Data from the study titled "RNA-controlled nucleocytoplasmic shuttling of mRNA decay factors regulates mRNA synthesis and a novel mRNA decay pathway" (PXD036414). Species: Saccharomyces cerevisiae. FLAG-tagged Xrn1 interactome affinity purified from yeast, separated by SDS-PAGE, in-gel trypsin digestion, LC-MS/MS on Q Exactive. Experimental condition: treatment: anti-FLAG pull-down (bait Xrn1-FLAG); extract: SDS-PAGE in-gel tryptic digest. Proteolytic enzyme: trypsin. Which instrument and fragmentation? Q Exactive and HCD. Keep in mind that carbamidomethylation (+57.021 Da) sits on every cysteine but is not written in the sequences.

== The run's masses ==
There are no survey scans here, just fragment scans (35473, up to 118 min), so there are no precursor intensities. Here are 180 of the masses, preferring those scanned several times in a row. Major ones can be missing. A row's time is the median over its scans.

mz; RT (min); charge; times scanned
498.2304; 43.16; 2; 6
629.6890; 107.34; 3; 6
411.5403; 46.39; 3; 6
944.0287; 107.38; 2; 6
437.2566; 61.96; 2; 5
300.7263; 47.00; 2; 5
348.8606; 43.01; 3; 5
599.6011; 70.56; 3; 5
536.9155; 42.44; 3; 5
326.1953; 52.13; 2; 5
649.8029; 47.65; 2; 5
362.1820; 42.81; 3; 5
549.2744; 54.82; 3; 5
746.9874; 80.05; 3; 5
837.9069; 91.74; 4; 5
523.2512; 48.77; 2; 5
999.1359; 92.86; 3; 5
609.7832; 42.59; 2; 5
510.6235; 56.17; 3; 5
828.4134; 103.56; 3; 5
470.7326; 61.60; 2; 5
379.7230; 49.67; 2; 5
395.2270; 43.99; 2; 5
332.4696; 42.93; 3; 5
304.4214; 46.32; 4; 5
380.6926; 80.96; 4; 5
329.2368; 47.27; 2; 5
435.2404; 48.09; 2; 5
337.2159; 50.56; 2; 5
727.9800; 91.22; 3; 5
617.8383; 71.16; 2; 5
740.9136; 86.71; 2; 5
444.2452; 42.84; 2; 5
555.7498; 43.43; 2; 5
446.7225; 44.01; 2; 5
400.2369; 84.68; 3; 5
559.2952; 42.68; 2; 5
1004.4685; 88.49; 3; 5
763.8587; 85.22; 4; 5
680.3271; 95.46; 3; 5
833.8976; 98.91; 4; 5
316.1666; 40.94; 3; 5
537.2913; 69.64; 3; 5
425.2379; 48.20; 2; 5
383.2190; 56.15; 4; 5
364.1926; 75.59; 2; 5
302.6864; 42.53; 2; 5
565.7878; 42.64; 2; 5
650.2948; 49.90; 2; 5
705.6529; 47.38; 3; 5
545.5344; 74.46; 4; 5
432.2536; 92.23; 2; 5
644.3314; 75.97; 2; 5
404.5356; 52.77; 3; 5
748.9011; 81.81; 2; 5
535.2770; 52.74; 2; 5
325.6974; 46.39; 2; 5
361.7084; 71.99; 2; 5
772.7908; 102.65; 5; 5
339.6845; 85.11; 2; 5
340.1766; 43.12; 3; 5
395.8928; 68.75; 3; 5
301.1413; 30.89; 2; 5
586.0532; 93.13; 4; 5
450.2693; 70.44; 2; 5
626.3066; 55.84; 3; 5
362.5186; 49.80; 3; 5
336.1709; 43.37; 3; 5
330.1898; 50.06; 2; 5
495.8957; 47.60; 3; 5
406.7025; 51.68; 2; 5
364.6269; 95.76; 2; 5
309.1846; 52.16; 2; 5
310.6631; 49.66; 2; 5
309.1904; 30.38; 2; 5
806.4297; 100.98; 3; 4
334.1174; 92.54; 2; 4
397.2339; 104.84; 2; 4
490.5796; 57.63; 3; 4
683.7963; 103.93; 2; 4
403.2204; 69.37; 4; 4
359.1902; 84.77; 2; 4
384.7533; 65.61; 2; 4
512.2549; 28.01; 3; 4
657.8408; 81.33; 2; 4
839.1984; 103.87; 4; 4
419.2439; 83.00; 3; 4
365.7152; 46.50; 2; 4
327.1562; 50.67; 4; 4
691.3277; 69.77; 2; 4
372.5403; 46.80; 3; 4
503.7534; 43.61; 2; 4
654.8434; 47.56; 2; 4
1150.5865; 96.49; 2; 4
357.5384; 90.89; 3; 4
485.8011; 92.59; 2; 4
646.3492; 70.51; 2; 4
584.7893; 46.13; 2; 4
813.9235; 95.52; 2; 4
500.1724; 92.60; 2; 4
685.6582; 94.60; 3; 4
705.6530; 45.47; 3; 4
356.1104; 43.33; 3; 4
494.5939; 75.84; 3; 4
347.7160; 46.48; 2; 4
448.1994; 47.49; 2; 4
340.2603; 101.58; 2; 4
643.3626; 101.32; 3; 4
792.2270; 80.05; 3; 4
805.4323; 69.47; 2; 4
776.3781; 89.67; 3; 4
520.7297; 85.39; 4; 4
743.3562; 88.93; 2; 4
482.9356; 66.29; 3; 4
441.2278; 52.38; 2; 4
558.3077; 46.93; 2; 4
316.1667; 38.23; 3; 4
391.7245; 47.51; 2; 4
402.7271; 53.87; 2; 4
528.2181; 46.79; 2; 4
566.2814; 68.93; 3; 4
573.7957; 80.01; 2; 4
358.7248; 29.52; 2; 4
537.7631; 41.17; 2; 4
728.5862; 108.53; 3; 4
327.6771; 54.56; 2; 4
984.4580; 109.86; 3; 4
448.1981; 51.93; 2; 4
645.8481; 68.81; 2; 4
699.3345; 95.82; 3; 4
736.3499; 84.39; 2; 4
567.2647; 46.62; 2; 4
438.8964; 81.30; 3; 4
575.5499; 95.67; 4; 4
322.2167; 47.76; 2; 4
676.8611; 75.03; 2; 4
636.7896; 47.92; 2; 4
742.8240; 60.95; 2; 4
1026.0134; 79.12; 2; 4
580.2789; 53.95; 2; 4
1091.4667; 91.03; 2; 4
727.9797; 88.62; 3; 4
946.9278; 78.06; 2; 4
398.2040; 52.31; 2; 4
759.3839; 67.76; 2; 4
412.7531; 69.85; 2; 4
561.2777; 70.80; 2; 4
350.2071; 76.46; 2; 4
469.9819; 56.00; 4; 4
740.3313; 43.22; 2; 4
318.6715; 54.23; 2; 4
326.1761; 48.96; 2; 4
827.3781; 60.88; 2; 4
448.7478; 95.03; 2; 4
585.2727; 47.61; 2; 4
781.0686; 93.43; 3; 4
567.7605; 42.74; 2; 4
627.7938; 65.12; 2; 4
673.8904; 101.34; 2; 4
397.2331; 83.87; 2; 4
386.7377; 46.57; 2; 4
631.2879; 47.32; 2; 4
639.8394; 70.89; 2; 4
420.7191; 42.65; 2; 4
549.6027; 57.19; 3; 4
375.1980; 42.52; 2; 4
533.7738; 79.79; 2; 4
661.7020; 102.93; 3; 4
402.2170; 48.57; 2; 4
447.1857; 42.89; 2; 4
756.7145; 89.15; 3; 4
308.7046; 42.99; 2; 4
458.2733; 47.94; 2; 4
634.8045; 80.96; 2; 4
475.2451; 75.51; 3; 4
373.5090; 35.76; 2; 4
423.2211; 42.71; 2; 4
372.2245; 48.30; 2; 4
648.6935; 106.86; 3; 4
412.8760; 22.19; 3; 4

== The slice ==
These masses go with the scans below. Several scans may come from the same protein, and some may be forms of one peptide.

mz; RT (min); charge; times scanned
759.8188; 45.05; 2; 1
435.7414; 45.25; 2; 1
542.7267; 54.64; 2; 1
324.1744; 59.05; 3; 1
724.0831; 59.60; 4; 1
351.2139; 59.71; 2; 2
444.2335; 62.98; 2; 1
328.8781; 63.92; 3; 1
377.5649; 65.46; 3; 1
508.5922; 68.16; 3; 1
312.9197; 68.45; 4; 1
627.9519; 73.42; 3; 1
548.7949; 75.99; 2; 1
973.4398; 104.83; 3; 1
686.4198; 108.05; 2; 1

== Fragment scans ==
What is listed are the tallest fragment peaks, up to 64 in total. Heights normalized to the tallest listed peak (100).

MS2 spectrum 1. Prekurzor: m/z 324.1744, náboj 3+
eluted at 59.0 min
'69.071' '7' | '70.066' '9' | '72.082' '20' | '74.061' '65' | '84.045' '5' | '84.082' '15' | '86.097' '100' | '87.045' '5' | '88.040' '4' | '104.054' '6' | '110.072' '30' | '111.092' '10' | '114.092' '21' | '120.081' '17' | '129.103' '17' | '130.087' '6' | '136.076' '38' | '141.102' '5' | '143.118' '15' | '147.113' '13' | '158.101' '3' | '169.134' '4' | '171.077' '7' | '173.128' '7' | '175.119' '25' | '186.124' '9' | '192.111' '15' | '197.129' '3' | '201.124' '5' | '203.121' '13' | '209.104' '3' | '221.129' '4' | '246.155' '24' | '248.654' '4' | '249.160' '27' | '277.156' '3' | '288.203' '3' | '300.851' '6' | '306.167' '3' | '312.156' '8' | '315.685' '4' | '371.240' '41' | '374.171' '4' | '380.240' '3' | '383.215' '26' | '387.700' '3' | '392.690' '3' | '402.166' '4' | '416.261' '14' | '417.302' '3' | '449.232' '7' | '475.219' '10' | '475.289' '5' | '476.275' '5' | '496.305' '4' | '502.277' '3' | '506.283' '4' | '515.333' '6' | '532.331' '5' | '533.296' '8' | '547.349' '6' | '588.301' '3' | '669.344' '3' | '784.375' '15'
Peptide call: PVDYHAIR
Confidence: 35%
Annotated peaks:
m/z 86.097: L/I immonium
m/z 136.076: Y immonium
m/z 110.072: H immonium
m/z 175.119: y1
m/z 72.082: V immonium
m/z 475.219: b4
m/z 70.066: P immonium
m/z 312.156: b3
m/z 496.305: y4
m/z 169.134: a2
m/z 88.040: D immonium
m/z 248.654: y4²⁺
m/z 387.700: y6²⁺
m/z 197.129: b2
m/z 288.203: y2

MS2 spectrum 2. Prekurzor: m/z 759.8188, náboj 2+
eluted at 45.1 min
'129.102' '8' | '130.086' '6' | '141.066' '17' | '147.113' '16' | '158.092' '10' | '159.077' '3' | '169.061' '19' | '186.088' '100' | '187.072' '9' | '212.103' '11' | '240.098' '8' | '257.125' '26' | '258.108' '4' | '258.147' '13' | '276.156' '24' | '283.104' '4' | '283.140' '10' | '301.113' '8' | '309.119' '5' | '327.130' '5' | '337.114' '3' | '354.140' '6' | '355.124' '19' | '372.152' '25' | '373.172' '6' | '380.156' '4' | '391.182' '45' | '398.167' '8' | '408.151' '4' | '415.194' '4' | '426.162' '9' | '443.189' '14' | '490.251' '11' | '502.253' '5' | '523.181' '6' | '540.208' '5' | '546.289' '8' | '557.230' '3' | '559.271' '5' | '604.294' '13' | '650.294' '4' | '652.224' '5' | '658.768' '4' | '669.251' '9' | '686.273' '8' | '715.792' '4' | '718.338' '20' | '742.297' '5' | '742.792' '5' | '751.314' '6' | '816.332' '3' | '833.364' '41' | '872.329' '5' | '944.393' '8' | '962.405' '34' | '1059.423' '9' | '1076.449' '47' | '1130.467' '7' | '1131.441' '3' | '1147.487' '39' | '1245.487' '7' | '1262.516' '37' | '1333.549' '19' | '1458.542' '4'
Peptide call: ANADANEDNNVDEK
Confidence: 99%
Annotated peaks:
m/z 186.088: b2
m/z 1076.449: y9
m/z 391.182: y3
m/z 833.364: y7
m/z 1147.487: y10
m/z 1262.516: y11
m/z 962.405: y8
m/z 257.125: b3
m/z 372.152: b4
m/z 276.156: y2
m/z 718.338: y6
m/z 355.124: b4-NH3
m/z 1333.549: y12
m/z 169.061: b2-NH3
m/z 147.113: y1
m/z 443.189: b5
m/z 604.294: y5
m/z 258.147: y2-H2O
m/z 490.251: y4
m/z 158.092: a2
m/z 1059.423: y9-NH3
m/z 426.162: b5-NH3
m/z 669.251: b7-NH3
m/z 187.072: internal AD
m/z 129.102: y1-H2O
m/z 240.098: b3-NH3
m/z 944.393: y8-H2O
m/z 686.273: b7
m/z 301.113: internal NAD
m/z 1245.487: y11-NH3
m/z 1130.467: y10-NH3
m/z 354.140: b4-H2O
m/z 130.086: y1-NH3
m/z 373.172: y3-H2O
m/z 540.208: b6-NH3
m/z 258.108: internal ADA
m/z 658.768: y12-NH3²⁺
m/z 715.792: y13-NH3²⁺
m/z 415.194: a5
m/z 816.332: y7-NH3
m/z 557.230: b6
m/z 159.077: internal AD-CO

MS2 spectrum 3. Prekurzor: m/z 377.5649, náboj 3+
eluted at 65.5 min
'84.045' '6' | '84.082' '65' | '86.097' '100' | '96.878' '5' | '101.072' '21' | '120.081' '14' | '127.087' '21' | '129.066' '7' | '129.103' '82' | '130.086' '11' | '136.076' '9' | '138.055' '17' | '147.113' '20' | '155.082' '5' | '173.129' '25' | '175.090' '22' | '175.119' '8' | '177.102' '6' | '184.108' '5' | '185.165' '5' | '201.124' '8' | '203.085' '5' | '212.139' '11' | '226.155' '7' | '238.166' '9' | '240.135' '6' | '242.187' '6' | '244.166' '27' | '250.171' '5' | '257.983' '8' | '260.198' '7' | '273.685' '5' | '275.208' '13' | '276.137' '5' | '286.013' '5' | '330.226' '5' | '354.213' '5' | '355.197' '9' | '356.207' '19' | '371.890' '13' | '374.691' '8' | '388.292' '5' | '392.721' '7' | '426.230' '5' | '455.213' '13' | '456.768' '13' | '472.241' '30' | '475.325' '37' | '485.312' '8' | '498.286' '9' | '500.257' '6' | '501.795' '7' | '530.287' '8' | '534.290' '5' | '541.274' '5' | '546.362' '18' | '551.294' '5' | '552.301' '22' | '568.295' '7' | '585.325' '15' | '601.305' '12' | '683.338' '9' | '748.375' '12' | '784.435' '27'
Peptide call: KLDDLASLKK
Confidence: 99%
Annotated peaks:
m/z 86.097: L/I immonium
m/z 129.103: y1-H2O
m/z 84.082: K-NH3 immonium
m/z 475.325: y4
m/z 472.241: b4
m/z 147.113: y1
m/z 546.362: y5
m/z 585.325: b5
m/z 455.213: b4-NH3
m/z 275.208: y2
m/z 371.890: p-NH3³⁺
m/z 130.086: y1-NH3
m/z 238.166: y4²⁺
m/z 501.795: y9²⁺
m/z 568.295: b5-NH3
m/z 242.187: b2
m/z 330.226: y6²⁺
m/z 273.685: y5²⁺
m/z 388.292: y3

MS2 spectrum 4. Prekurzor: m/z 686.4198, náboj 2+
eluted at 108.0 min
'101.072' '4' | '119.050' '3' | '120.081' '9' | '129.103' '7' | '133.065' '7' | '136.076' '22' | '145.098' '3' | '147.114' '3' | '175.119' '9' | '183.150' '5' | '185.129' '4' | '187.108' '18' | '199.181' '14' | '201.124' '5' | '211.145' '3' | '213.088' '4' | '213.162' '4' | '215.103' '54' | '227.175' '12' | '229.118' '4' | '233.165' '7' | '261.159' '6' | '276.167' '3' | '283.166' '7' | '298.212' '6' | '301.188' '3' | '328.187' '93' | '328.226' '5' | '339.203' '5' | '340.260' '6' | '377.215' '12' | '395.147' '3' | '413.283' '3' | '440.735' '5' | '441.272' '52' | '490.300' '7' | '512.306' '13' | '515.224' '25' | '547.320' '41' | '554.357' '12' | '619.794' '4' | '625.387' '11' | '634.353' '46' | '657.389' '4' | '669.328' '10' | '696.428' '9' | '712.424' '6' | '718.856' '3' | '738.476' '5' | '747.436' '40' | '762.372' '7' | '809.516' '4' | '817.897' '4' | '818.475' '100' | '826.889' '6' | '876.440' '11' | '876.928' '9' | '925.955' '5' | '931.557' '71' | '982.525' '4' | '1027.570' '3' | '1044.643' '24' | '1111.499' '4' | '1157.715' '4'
Peptide call: DVLLIALSGITTR
Confidence: 90%
Annotated peaks:
m/z 818.475: y8
m/z 328.187: b3
m/z 931.557: y9
m/z 215.103: b2
m/z 441.272: b4
m/z 634.353: y6
m/z 547.320: y5
m/z 747.436: y7
m/z 1044.643: y10
m/z 187.108: a2
m/z 199.181: internal LL-CO
m/z 227.175: internal LL
m/z 377.215: y3
m/z 554.357: b5
m/z 625.387: b6
m/z 175.119: y1
m/z 490.300: y4
m/z 298.212: internal LIA
m/z 340.260: internal LLI
m/z 738.476: b7
m/z 201.124: internal LS
m/z 185.129: internal IA
m/z 213.162: internal VL
m/z 276.167: y2

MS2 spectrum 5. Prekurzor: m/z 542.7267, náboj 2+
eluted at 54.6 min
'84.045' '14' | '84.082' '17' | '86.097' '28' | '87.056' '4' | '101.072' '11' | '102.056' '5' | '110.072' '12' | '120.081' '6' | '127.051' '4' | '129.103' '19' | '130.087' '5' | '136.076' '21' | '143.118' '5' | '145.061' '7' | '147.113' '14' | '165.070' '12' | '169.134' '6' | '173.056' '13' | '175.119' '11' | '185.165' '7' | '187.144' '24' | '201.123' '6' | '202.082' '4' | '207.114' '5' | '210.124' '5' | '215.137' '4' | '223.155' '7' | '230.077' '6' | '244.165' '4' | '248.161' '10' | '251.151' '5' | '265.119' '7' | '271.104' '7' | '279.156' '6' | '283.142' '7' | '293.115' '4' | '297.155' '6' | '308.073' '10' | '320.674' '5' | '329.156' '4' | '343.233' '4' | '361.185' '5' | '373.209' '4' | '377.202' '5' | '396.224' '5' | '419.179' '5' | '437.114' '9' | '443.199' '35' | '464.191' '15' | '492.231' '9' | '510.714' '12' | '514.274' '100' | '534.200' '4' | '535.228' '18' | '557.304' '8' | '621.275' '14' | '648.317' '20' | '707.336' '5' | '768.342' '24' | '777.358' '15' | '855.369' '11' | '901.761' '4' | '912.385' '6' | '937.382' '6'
Peptide call: GN(deam)GSFEDETK
Confidence: 98%
Annotated peaks:
m/z 768.342: y6
m/z 129.103: y1-H2O
m/z 84.082: K-NH3 immonium
m/z 84.045: E-H2O immonium
m/z 147.113: y1
m/z 621.275: y5
m/z 173.056: b2
m/z 855.369: y7
m/z 248.161: y2
m/z 492.231: y4
m/z 145.061: a2
m/z 230.077: b3
m/z 120.081: F immonium
m/z 130.087: y1-NH3
m/z 377.202: y3
m/z 102.056: E immonium
m/z 202.082: a3

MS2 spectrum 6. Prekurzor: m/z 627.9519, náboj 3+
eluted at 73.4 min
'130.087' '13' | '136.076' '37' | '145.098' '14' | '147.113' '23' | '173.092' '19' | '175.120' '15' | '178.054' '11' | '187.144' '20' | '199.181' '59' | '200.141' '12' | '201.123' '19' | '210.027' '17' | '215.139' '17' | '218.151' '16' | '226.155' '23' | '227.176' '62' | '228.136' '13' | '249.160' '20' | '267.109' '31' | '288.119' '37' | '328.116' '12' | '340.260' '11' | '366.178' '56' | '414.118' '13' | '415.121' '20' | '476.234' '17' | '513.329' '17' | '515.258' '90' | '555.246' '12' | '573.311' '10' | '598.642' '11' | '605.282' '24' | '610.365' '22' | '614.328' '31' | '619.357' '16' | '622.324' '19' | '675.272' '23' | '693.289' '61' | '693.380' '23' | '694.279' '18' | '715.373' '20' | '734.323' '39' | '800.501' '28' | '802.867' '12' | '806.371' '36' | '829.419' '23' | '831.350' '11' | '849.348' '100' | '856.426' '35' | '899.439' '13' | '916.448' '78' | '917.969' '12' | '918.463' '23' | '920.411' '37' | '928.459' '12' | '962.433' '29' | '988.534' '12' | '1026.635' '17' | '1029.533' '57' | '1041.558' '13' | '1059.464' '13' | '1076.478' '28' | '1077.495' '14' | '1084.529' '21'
Peptide call: EHVPDDINLDEEEEAK
Confidence: 98%
Annotated peaks:
m/z 849.348: y7
m/z 693.289: b6
m/z 366.178: b3
m/z 734.323: y6
m/z 920.411: b8
m/z 806.371: b7
m/z 267.109: b2
m/z 962.433: y8
m/z 1076.478: y9
m/z 605.282: y5
m/z 147.113: y1
m/z 675.272: b6-H2O
m/z 201.123: y2-NH3
m/z 476.234: y4
m/z 218.151: y2
m/z 130.087: y1-NH3
m/z 328.116: internal PDD
m/z 555.246: internal PDDIN
m/z 200.141: y2-H2O

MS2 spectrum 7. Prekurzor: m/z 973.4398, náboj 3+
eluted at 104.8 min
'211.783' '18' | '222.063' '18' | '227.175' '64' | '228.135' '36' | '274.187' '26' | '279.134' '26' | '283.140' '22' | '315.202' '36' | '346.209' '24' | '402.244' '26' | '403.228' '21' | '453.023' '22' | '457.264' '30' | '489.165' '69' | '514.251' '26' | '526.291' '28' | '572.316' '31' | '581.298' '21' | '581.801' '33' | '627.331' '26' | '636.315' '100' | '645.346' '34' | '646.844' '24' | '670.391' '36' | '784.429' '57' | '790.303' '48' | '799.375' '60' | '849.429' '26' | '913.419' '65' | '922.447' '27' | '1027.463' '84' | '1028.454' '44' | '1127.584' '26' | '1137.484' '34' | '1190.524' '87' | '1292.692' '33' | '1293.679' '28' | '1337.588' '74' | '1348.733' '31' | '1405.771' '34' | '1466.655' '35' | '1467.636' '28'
Peptide call: LIETSTPM(ox)EDFATEFYNNYSM(ox)QVR
Confidence: 99%
Annotated peaks:
m/z 636.315: y5
m/z 1190.524: y9
m/z 1027.463: y8
m/z 1337.588: y10
m/z 489.165: internal PM(ox)ED
m/z 913.419: y7
m/z 227.175: b2
m/z 799.375: y6
m/z 228.135: internal QV
m/z 1466.655: y11
m/z 1137.484: y18²⁺
m/z 645.346: b6
m/z 572.316: y5-CH4SO
m/z 457.264: b4
m/z 526.291: b5-H2O
m/z 402.244: y3
m/z 274.187: y2
m/z 627.331: b6-H2O

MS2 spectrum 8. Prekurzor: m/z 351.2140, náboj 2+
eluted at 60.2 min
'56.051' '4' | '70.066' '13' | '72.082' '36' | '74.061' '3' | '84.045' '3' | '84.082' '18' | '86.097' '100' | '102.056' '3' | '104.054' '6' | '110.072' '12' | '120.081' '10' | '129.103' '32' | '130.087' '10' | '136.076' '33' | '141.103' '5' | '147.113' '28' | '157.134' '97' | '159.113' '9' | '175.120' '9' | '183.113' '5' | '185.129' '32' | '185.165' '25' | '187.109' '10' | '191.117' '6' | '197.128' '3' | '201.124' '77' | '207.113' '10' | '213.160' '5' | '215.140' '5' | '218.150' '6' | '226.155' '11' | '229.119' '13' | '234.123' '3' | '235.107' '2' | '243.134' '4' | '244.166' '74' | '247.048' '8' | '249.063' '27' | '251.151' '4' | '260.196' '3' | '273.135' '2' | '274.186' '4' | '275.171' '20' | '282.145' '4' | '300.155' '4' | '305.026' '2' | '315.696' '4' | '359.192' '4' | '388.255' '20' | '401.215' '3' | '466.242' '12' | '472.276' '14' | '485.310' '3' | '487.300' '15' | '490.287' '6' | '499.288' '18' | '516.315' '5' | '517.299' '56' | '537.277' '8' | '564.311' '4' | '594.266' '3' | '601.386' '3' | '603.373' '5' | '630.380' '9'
Peptide call: ALEIGAK
Confidence: 99%
Annotated peaks:
m/z 86.097: L/I immonium
m/z 157.134: a2
m/z 201.124: y2-NH3
m/z 517.299: y5
m/z 129.103: y1-H2O
m/z 185.129: b2
m/z 147.113: y1
m/z 275.171: y3
m/z 388.255: y4
m/z 499.288: y5-H2O
m/z 84.082: K-NH3 immonium
m/z 130.087: y1-NH3
m/z 630.380: y6
m/z 218.150: y2
m/z 215.140: internal LE-CO
m/z 243.134: internal LE
m/z 300.155: internal EIG
m/z 315.696: y6²⁺
m/z 282.145: internal EIG-H2O
m/z 102.056: E immonium
m/z 84.045: E-H2O immonium

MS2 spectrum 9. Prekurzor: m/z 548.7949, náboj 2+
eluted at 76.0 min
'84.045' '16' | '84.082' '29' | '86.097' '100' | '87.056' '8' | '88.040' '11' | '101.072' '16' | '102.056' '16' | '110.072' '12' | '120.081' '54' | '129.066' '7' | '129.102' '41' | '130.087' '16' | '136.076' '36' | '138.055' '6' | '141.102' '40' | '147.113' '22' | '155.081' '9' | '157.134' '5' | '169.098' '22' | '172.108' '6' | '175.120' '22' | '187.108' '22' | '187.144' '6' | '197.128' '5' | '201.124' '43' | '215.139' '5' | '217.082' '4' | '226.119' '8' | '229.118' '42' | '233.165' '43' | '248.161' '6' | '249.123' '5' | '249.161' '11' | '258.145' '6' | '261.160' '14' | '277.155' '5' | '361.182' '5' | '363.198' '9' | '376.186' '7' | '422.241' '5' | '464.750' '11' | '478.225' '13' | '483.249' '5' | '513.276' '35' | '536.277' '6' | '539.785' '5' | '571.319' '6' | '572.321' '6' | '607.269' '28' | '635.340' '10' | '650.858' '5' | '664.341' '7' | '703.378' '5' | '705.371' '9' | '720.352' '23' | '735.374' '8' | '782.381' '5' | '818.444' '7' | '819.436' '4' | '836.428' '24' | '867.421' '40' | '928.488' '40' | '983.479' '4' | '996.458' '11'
Peptide call: LFTAQNFQK
Confidence: 99%
Annotated peaks:
m/z 86.097: L/I immonium
m/z 120.081: F immonium
m/z 233.165: a2
m/z 129.102: y1-H2O
m/z 84.082: K-NH3 immonium
m/z 836.428: y7
m/z 147.113: y1
m/z 130.087: y1-NH3
m/z 101.072: Q immonium
m/z 84.045: Q-NH3 immonium
m/z 261.160: b2
m/z 87.056: N immonium
m/z 735.374: y6
m/z 664.341: y5
m/z 536.277: y4
m/z 258.145: y2-NH3
m/z 483.249: y8-H2O²⁺
m/z 422.241: y3
m/z 539.785: p-H2O²⁺

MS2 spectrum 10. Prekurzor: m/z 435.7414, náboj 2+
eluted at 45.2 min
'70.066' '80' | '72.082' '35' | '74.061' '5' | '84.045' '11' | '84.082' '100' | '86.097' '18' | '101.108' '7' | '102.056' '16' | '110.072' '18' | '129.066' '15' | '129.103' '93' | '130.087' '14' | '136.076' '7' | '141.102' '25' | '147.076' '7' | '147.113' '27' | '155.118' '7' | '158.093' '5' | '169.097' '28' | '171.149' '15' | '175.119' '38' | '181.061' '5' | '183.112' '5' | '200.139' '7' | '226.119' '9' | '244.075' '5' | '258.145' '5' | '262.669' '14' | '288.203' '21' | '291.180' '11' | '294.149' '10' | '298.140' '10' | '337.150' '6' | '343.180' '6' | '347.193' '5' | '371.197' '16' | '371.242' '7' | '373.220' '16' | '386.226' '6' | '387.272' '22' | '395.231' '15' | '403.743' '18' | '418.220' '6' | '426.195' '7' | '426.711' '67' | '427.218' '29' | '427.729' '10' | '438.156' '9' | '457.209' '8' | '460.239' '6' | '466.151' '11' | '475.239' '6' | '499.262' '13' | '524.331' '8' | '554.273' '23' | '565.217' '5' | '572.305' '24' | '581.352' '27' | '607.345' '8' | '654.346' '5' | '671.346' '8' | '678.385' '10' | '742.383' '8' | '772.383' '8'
Peptide call: KATIYM(ox)K
Confidence: 90%
Annotated peaks:
m/z 84.082: K-NH3 immonium
m/z 129.103: y1-H2O
m/z 147.113: y1
m/z 403.743: p-CH4SO²⁺
m/z 86.097: L/I immonium
m/z 130.087: y1-NH3
m/z 678.385: y6-CH4SO
m/z 294.149: y2
m/z 457.209: y3
m/z 742.383: y6
m/z 607.345: y5-CH4SO
m/z 671.346: y5
m/z 136.076: Y immonium
m/z 101.108: a1
m/z 200.139: b2
m/z 74.061: T immonium
m/z 183.112: b2-NH3

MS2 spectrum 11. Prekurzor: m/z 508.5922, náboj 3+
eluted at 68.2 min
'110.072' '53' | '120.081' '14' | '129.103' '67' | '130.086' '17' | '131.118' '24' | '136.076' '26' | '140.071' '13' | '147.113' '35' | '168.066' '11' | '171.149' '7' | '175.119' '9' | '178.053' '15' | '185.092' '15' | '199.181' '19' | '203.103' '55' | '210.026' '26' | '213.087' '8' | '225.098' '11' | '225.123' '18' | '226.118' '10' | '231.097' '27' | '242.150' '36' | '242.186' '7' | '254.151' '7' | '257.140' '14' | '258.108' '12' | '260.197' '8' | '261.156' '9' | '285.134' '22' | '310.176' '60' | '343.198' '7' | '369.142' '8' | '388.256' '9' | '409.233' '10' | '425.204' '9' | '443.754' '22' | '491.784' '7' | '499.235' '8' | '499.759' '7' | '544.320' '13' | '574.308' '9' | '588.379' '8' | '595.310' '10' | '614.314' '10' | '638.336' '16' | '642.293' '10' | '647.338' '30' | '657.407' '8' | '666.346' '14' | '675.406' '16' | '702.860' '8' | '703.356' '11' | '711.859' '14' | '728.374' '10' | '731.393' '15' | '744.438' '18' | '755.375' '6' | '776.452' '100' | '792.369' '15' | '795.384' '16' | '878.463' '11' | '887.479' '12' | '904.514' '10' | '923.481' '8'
Peptide call: TEEQLKEAGIDYK
Confidence: 99%
Annotated peaks:
m/z 129.103: y1-H2O
m/z 310.176: y2
m/z 203.103: a2
m/z 147.113: y1
m/z 647.338: y11²⁺
m/z 231.097: b2
m/z 136.076: Y immonium
m/z 130.086: y1-NH3
m/z 795.384: y7
m/z 638.336: y11-H2O²⁺
m/z 666.346: y6
m/z 711.859: y12²⁺
m/z 258.108: internal EAG
m/z 703.356: y12-H2O²⁺ 13C
m/z 595.310: y5
m/z 574.308: y10-NH3²⁺
m/z 425.204: y3
m/z 213.087: b2-H2O
m/z 923.481: y8
m/z 702.860: y12-H2O²⁺
Likely also present: IQTSSIQLK (2+, m/z 509.30): b2 242.150, y2 260.197, b3 343.198, y3 388.256, y6 675.406, y7 776.452, y8 904.514

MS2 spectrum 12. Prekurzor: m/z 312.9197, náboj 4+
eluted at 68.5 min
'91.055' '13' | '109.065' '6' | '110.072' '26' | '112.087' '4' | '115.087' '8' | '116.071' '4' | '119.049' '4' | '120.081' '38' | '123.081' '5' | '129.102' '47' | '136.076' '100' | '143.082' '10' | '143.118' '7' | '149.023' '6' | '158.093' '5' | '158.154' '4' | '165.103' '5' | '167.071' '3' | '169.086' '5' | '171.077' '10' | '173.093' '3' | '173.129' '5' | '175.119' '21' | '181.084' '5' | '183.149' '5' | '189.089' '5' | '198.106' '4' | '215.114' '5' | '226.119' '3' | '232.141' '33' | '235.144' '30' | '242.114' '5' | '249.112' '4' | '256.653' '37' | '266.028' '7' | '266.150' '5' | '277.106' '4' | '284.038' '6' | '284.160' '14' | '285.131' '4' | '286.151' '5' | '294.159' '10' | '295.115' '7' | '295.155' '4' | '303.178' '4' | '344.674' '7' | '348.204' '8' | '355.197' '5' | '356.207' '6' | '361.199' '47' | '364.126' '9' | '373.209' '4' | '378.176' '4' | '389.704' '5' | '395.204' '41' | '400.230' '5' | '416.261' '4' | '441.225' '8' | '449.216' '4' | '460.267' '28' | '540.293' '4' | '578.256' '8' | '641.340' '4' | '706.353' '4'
Peptide call: no confident match
Part of the spectrum fits: GVHFVYGR (3+, m/z 312.17): y1 175.119, y2 232.141, b3 294.159, y3 395.204, b4 441.225, b5 540.293, y5 641.340

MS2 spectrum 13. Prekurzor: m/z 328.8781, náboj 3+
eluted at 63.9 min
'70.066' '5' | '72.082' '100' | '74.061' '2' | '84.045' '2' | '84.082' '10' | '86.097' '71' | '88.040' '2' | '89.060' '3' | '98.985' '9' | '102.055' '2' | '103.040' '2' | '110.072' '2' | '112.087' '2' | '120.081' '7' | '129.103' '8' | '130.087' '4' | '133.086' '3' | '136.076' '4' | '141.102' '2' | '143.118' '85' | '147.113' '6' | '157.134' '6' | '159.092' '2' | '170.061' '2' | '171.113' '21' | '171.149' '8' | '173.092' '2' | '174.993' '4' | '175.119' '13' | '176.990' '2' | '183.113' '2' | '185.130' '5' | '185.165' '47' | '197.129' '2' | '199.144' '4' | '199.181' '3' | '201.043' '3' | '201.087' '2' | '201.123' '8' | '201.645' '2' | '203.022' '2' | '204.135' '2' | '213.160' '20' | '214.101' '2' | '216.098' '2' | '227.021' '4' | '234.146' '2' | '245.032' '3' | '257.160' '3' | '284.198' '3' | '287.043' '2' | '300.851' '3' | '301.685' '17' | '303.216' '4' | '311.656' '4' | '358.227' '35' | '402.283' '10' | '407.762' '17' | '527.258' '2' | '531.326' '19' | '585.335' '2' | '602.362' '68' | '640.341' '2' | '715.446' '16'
Peptide call: AVVLAEVKR
Confidence: 99%
Annotated peaks:
m/z 72.082: V immonium
m/z 143.118: a2
m/z 86.097: L/I immonium
m/z 602.362: y5
m/z 185.165: internal VL-CO
m/z 358.227: y6²⁺
m/z 171.113: b2
m/z 213.160: internal VL
m/z 531.326: y4
m/z 407.762: y7²⁺
m/z 301.685: y5²⁺
m/z 715.446: y6
m/z 175.119: y1
m/z 84.082: K-NH3 immonium
m/z 402.283: y3
m/z 171.149: internal VV-CO
m/z 157.134: internal LA-CO
m/z 185.130: internal LA
m/z 303.216: y2
m/z 199.144: internal VV
m/z 257.160: y4-H2O²⁺
m/z 284.198: internal VLA
m/z 102.055: E immonium
m/z 201.087: internal AE
m/z 112.087: R-NH3 immonium
m/z 201.645: y3²⁺
m/z 173.092: internal AE-CO
m/z 585.335: y5-NH3
m/z 84.045: E-H2O immonium

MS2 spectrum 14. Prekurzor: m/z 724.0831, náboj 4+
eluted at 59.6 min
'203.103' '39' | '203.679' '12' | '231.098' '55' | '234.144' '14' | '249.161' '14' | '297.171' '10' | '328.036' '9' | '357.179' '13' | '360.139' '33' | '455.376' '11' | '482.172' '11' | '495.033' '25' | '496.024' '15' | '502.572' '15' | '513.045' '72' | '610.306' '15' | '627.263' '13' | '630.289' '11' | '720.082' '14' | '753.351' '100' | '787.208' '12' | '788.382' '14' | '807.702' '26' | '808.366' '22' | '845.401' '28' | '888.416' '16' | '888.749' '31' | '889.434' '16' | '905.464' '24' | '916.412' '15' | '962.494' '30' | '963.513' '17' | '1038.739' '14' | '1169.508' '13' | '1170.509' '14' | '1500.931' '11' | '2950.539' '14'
Peptide call: TEEISQEKENAEPTDSAEATEAEEKK
Confidence: 90%
Annotated peaks:
m/z 753.351: y14²⁺
m/z 231.098: b2
m/z 203.103: a2
m/z 360.139: b3
m/z 888.749: y24³⁺ 13C
m/z 845.401: y23³⁺
m/z 807.702: y22³⁺
m/z 905.464: y8
m/z 888.416: y24³⁺
m/z 916.412: b25³⁺
m/z 502.572: y14³⁺
m/z 1170.509: b10-H2O
m/z 630.289: b11²⁺

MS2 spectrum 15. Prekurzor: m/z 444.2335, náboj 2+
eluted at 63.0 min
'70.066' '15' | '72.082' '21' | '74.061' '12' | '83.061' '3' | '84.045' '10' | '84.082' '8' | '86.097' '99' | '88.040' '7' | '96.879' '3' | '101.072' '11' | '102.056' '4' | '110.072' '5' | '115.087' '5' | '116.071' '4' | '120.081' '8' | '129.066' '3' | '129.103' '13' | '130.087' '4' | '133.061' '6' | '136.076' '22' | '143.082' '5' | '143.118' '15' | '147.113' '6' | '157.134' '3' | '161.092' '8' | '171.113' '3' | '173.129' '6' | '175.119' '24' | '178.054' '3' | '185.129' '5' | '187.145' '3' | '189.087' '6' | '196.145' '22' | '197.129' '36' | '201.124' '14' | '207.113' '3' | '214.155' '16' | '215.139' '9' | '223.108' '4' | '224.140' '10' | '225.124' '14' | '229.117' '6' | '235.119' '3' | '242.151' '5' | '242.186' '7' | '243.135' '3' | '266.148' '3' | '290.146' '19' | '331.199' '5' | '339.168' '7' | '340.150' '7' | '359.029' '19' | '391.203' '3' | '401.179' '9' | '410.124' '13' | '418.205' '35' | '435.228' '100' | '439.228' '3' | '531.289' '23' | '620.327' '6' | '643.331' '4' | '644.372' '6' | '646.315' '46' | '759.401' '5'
Peptide call: QLDLQDR
Confidence: 99%
Annotated peaks:
m/z 435.228: p-H2O²⁺
m/z 86.097: L/I immonium
m/z 646.315: y5
m/z 418.205: y3
m/z 175.119: y1
m/z 531.289: y4
m/z 290.146: y2
m/z 214.155: a2
m/z 201.124: internal LD-CO
m/z 225.124: b2-NH3
m/z 101.072: a1
m/z 84.045: Q-NH3 immonium
m/z 224.140: b2-H2O
m/z 401.179: y3-NH3
m/z 340.150: b3-NH3
m/z 88.040: D immonium
m/z 339.168: b3-H2O
m/z 229.117: internal LD
m/z 242.151: b2
m/z 759.401: y6
m/z 266.148: y4²⁺

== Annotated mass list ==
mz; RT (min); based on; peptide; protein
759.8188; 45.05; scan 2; ANADANEDNNVDEK; ASN2
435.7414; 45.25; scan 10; KATIYM(ox)K; NAT1
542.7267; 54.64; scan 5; GN(deam)GSFEDETK; LPD1
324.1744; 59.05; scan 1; PVDYHAIR (only a guess); ASN2, if the peptide is right
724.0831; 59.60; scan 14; TEEISQEKENAEPTDSAEATEAEEKK; MDM38
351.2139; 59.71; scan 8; ALEIGAK; TRP3
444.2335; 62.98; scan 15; QLDLQDR; NAT1
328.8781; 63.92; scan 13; AVVLAEVKR; TRP3
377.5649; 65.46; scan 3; KLDDLASLKK; NAT1
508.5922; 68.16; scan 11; TEEQLKEAGIDYK; LPD1
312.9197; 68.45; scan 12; not assigned; -
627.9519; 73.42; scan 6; EHVPDDINLDEEEEAK; MDM38
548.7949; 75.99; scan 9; LFTAQNFQK; TFC3
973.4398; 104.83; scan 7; LIETSTPM(ox)EDFATEFYNNYSM(ox)QVR; NAT1
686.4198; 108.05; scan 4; DVLLIALSGITTR; TRP3

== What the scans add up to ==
- Scans 3, 7, 10 and 15: 4 peptides of N-terminal acetyltransferase A complex subunit NAT1 (NAT1, P12945). These scans cover residues 247-253, 446-452, 517-526 and 685-708 of its 854 residues.
- Scans 4, 8 and 13: 3 peptides of Multifunctional tryptophan biosynthesis protein (TRP3, P00937). These scans cover residues 268-276, 402-408 and 437-449 of its 484 residues.
- Scans 5 and 11: 2 peptides of Dihydrolipoyl dehydrogenase, mitochondrial (LPD1, P09624). These scans cover residues 137-146 and 396-408 of its 499 residues.
- Scans 6 and 14: 2 peptides of Mitochondrial distribution and morphology protein 38 (MDM38, Q08179). These scans cover residues 481-506 and 539-554 of its 573 residues.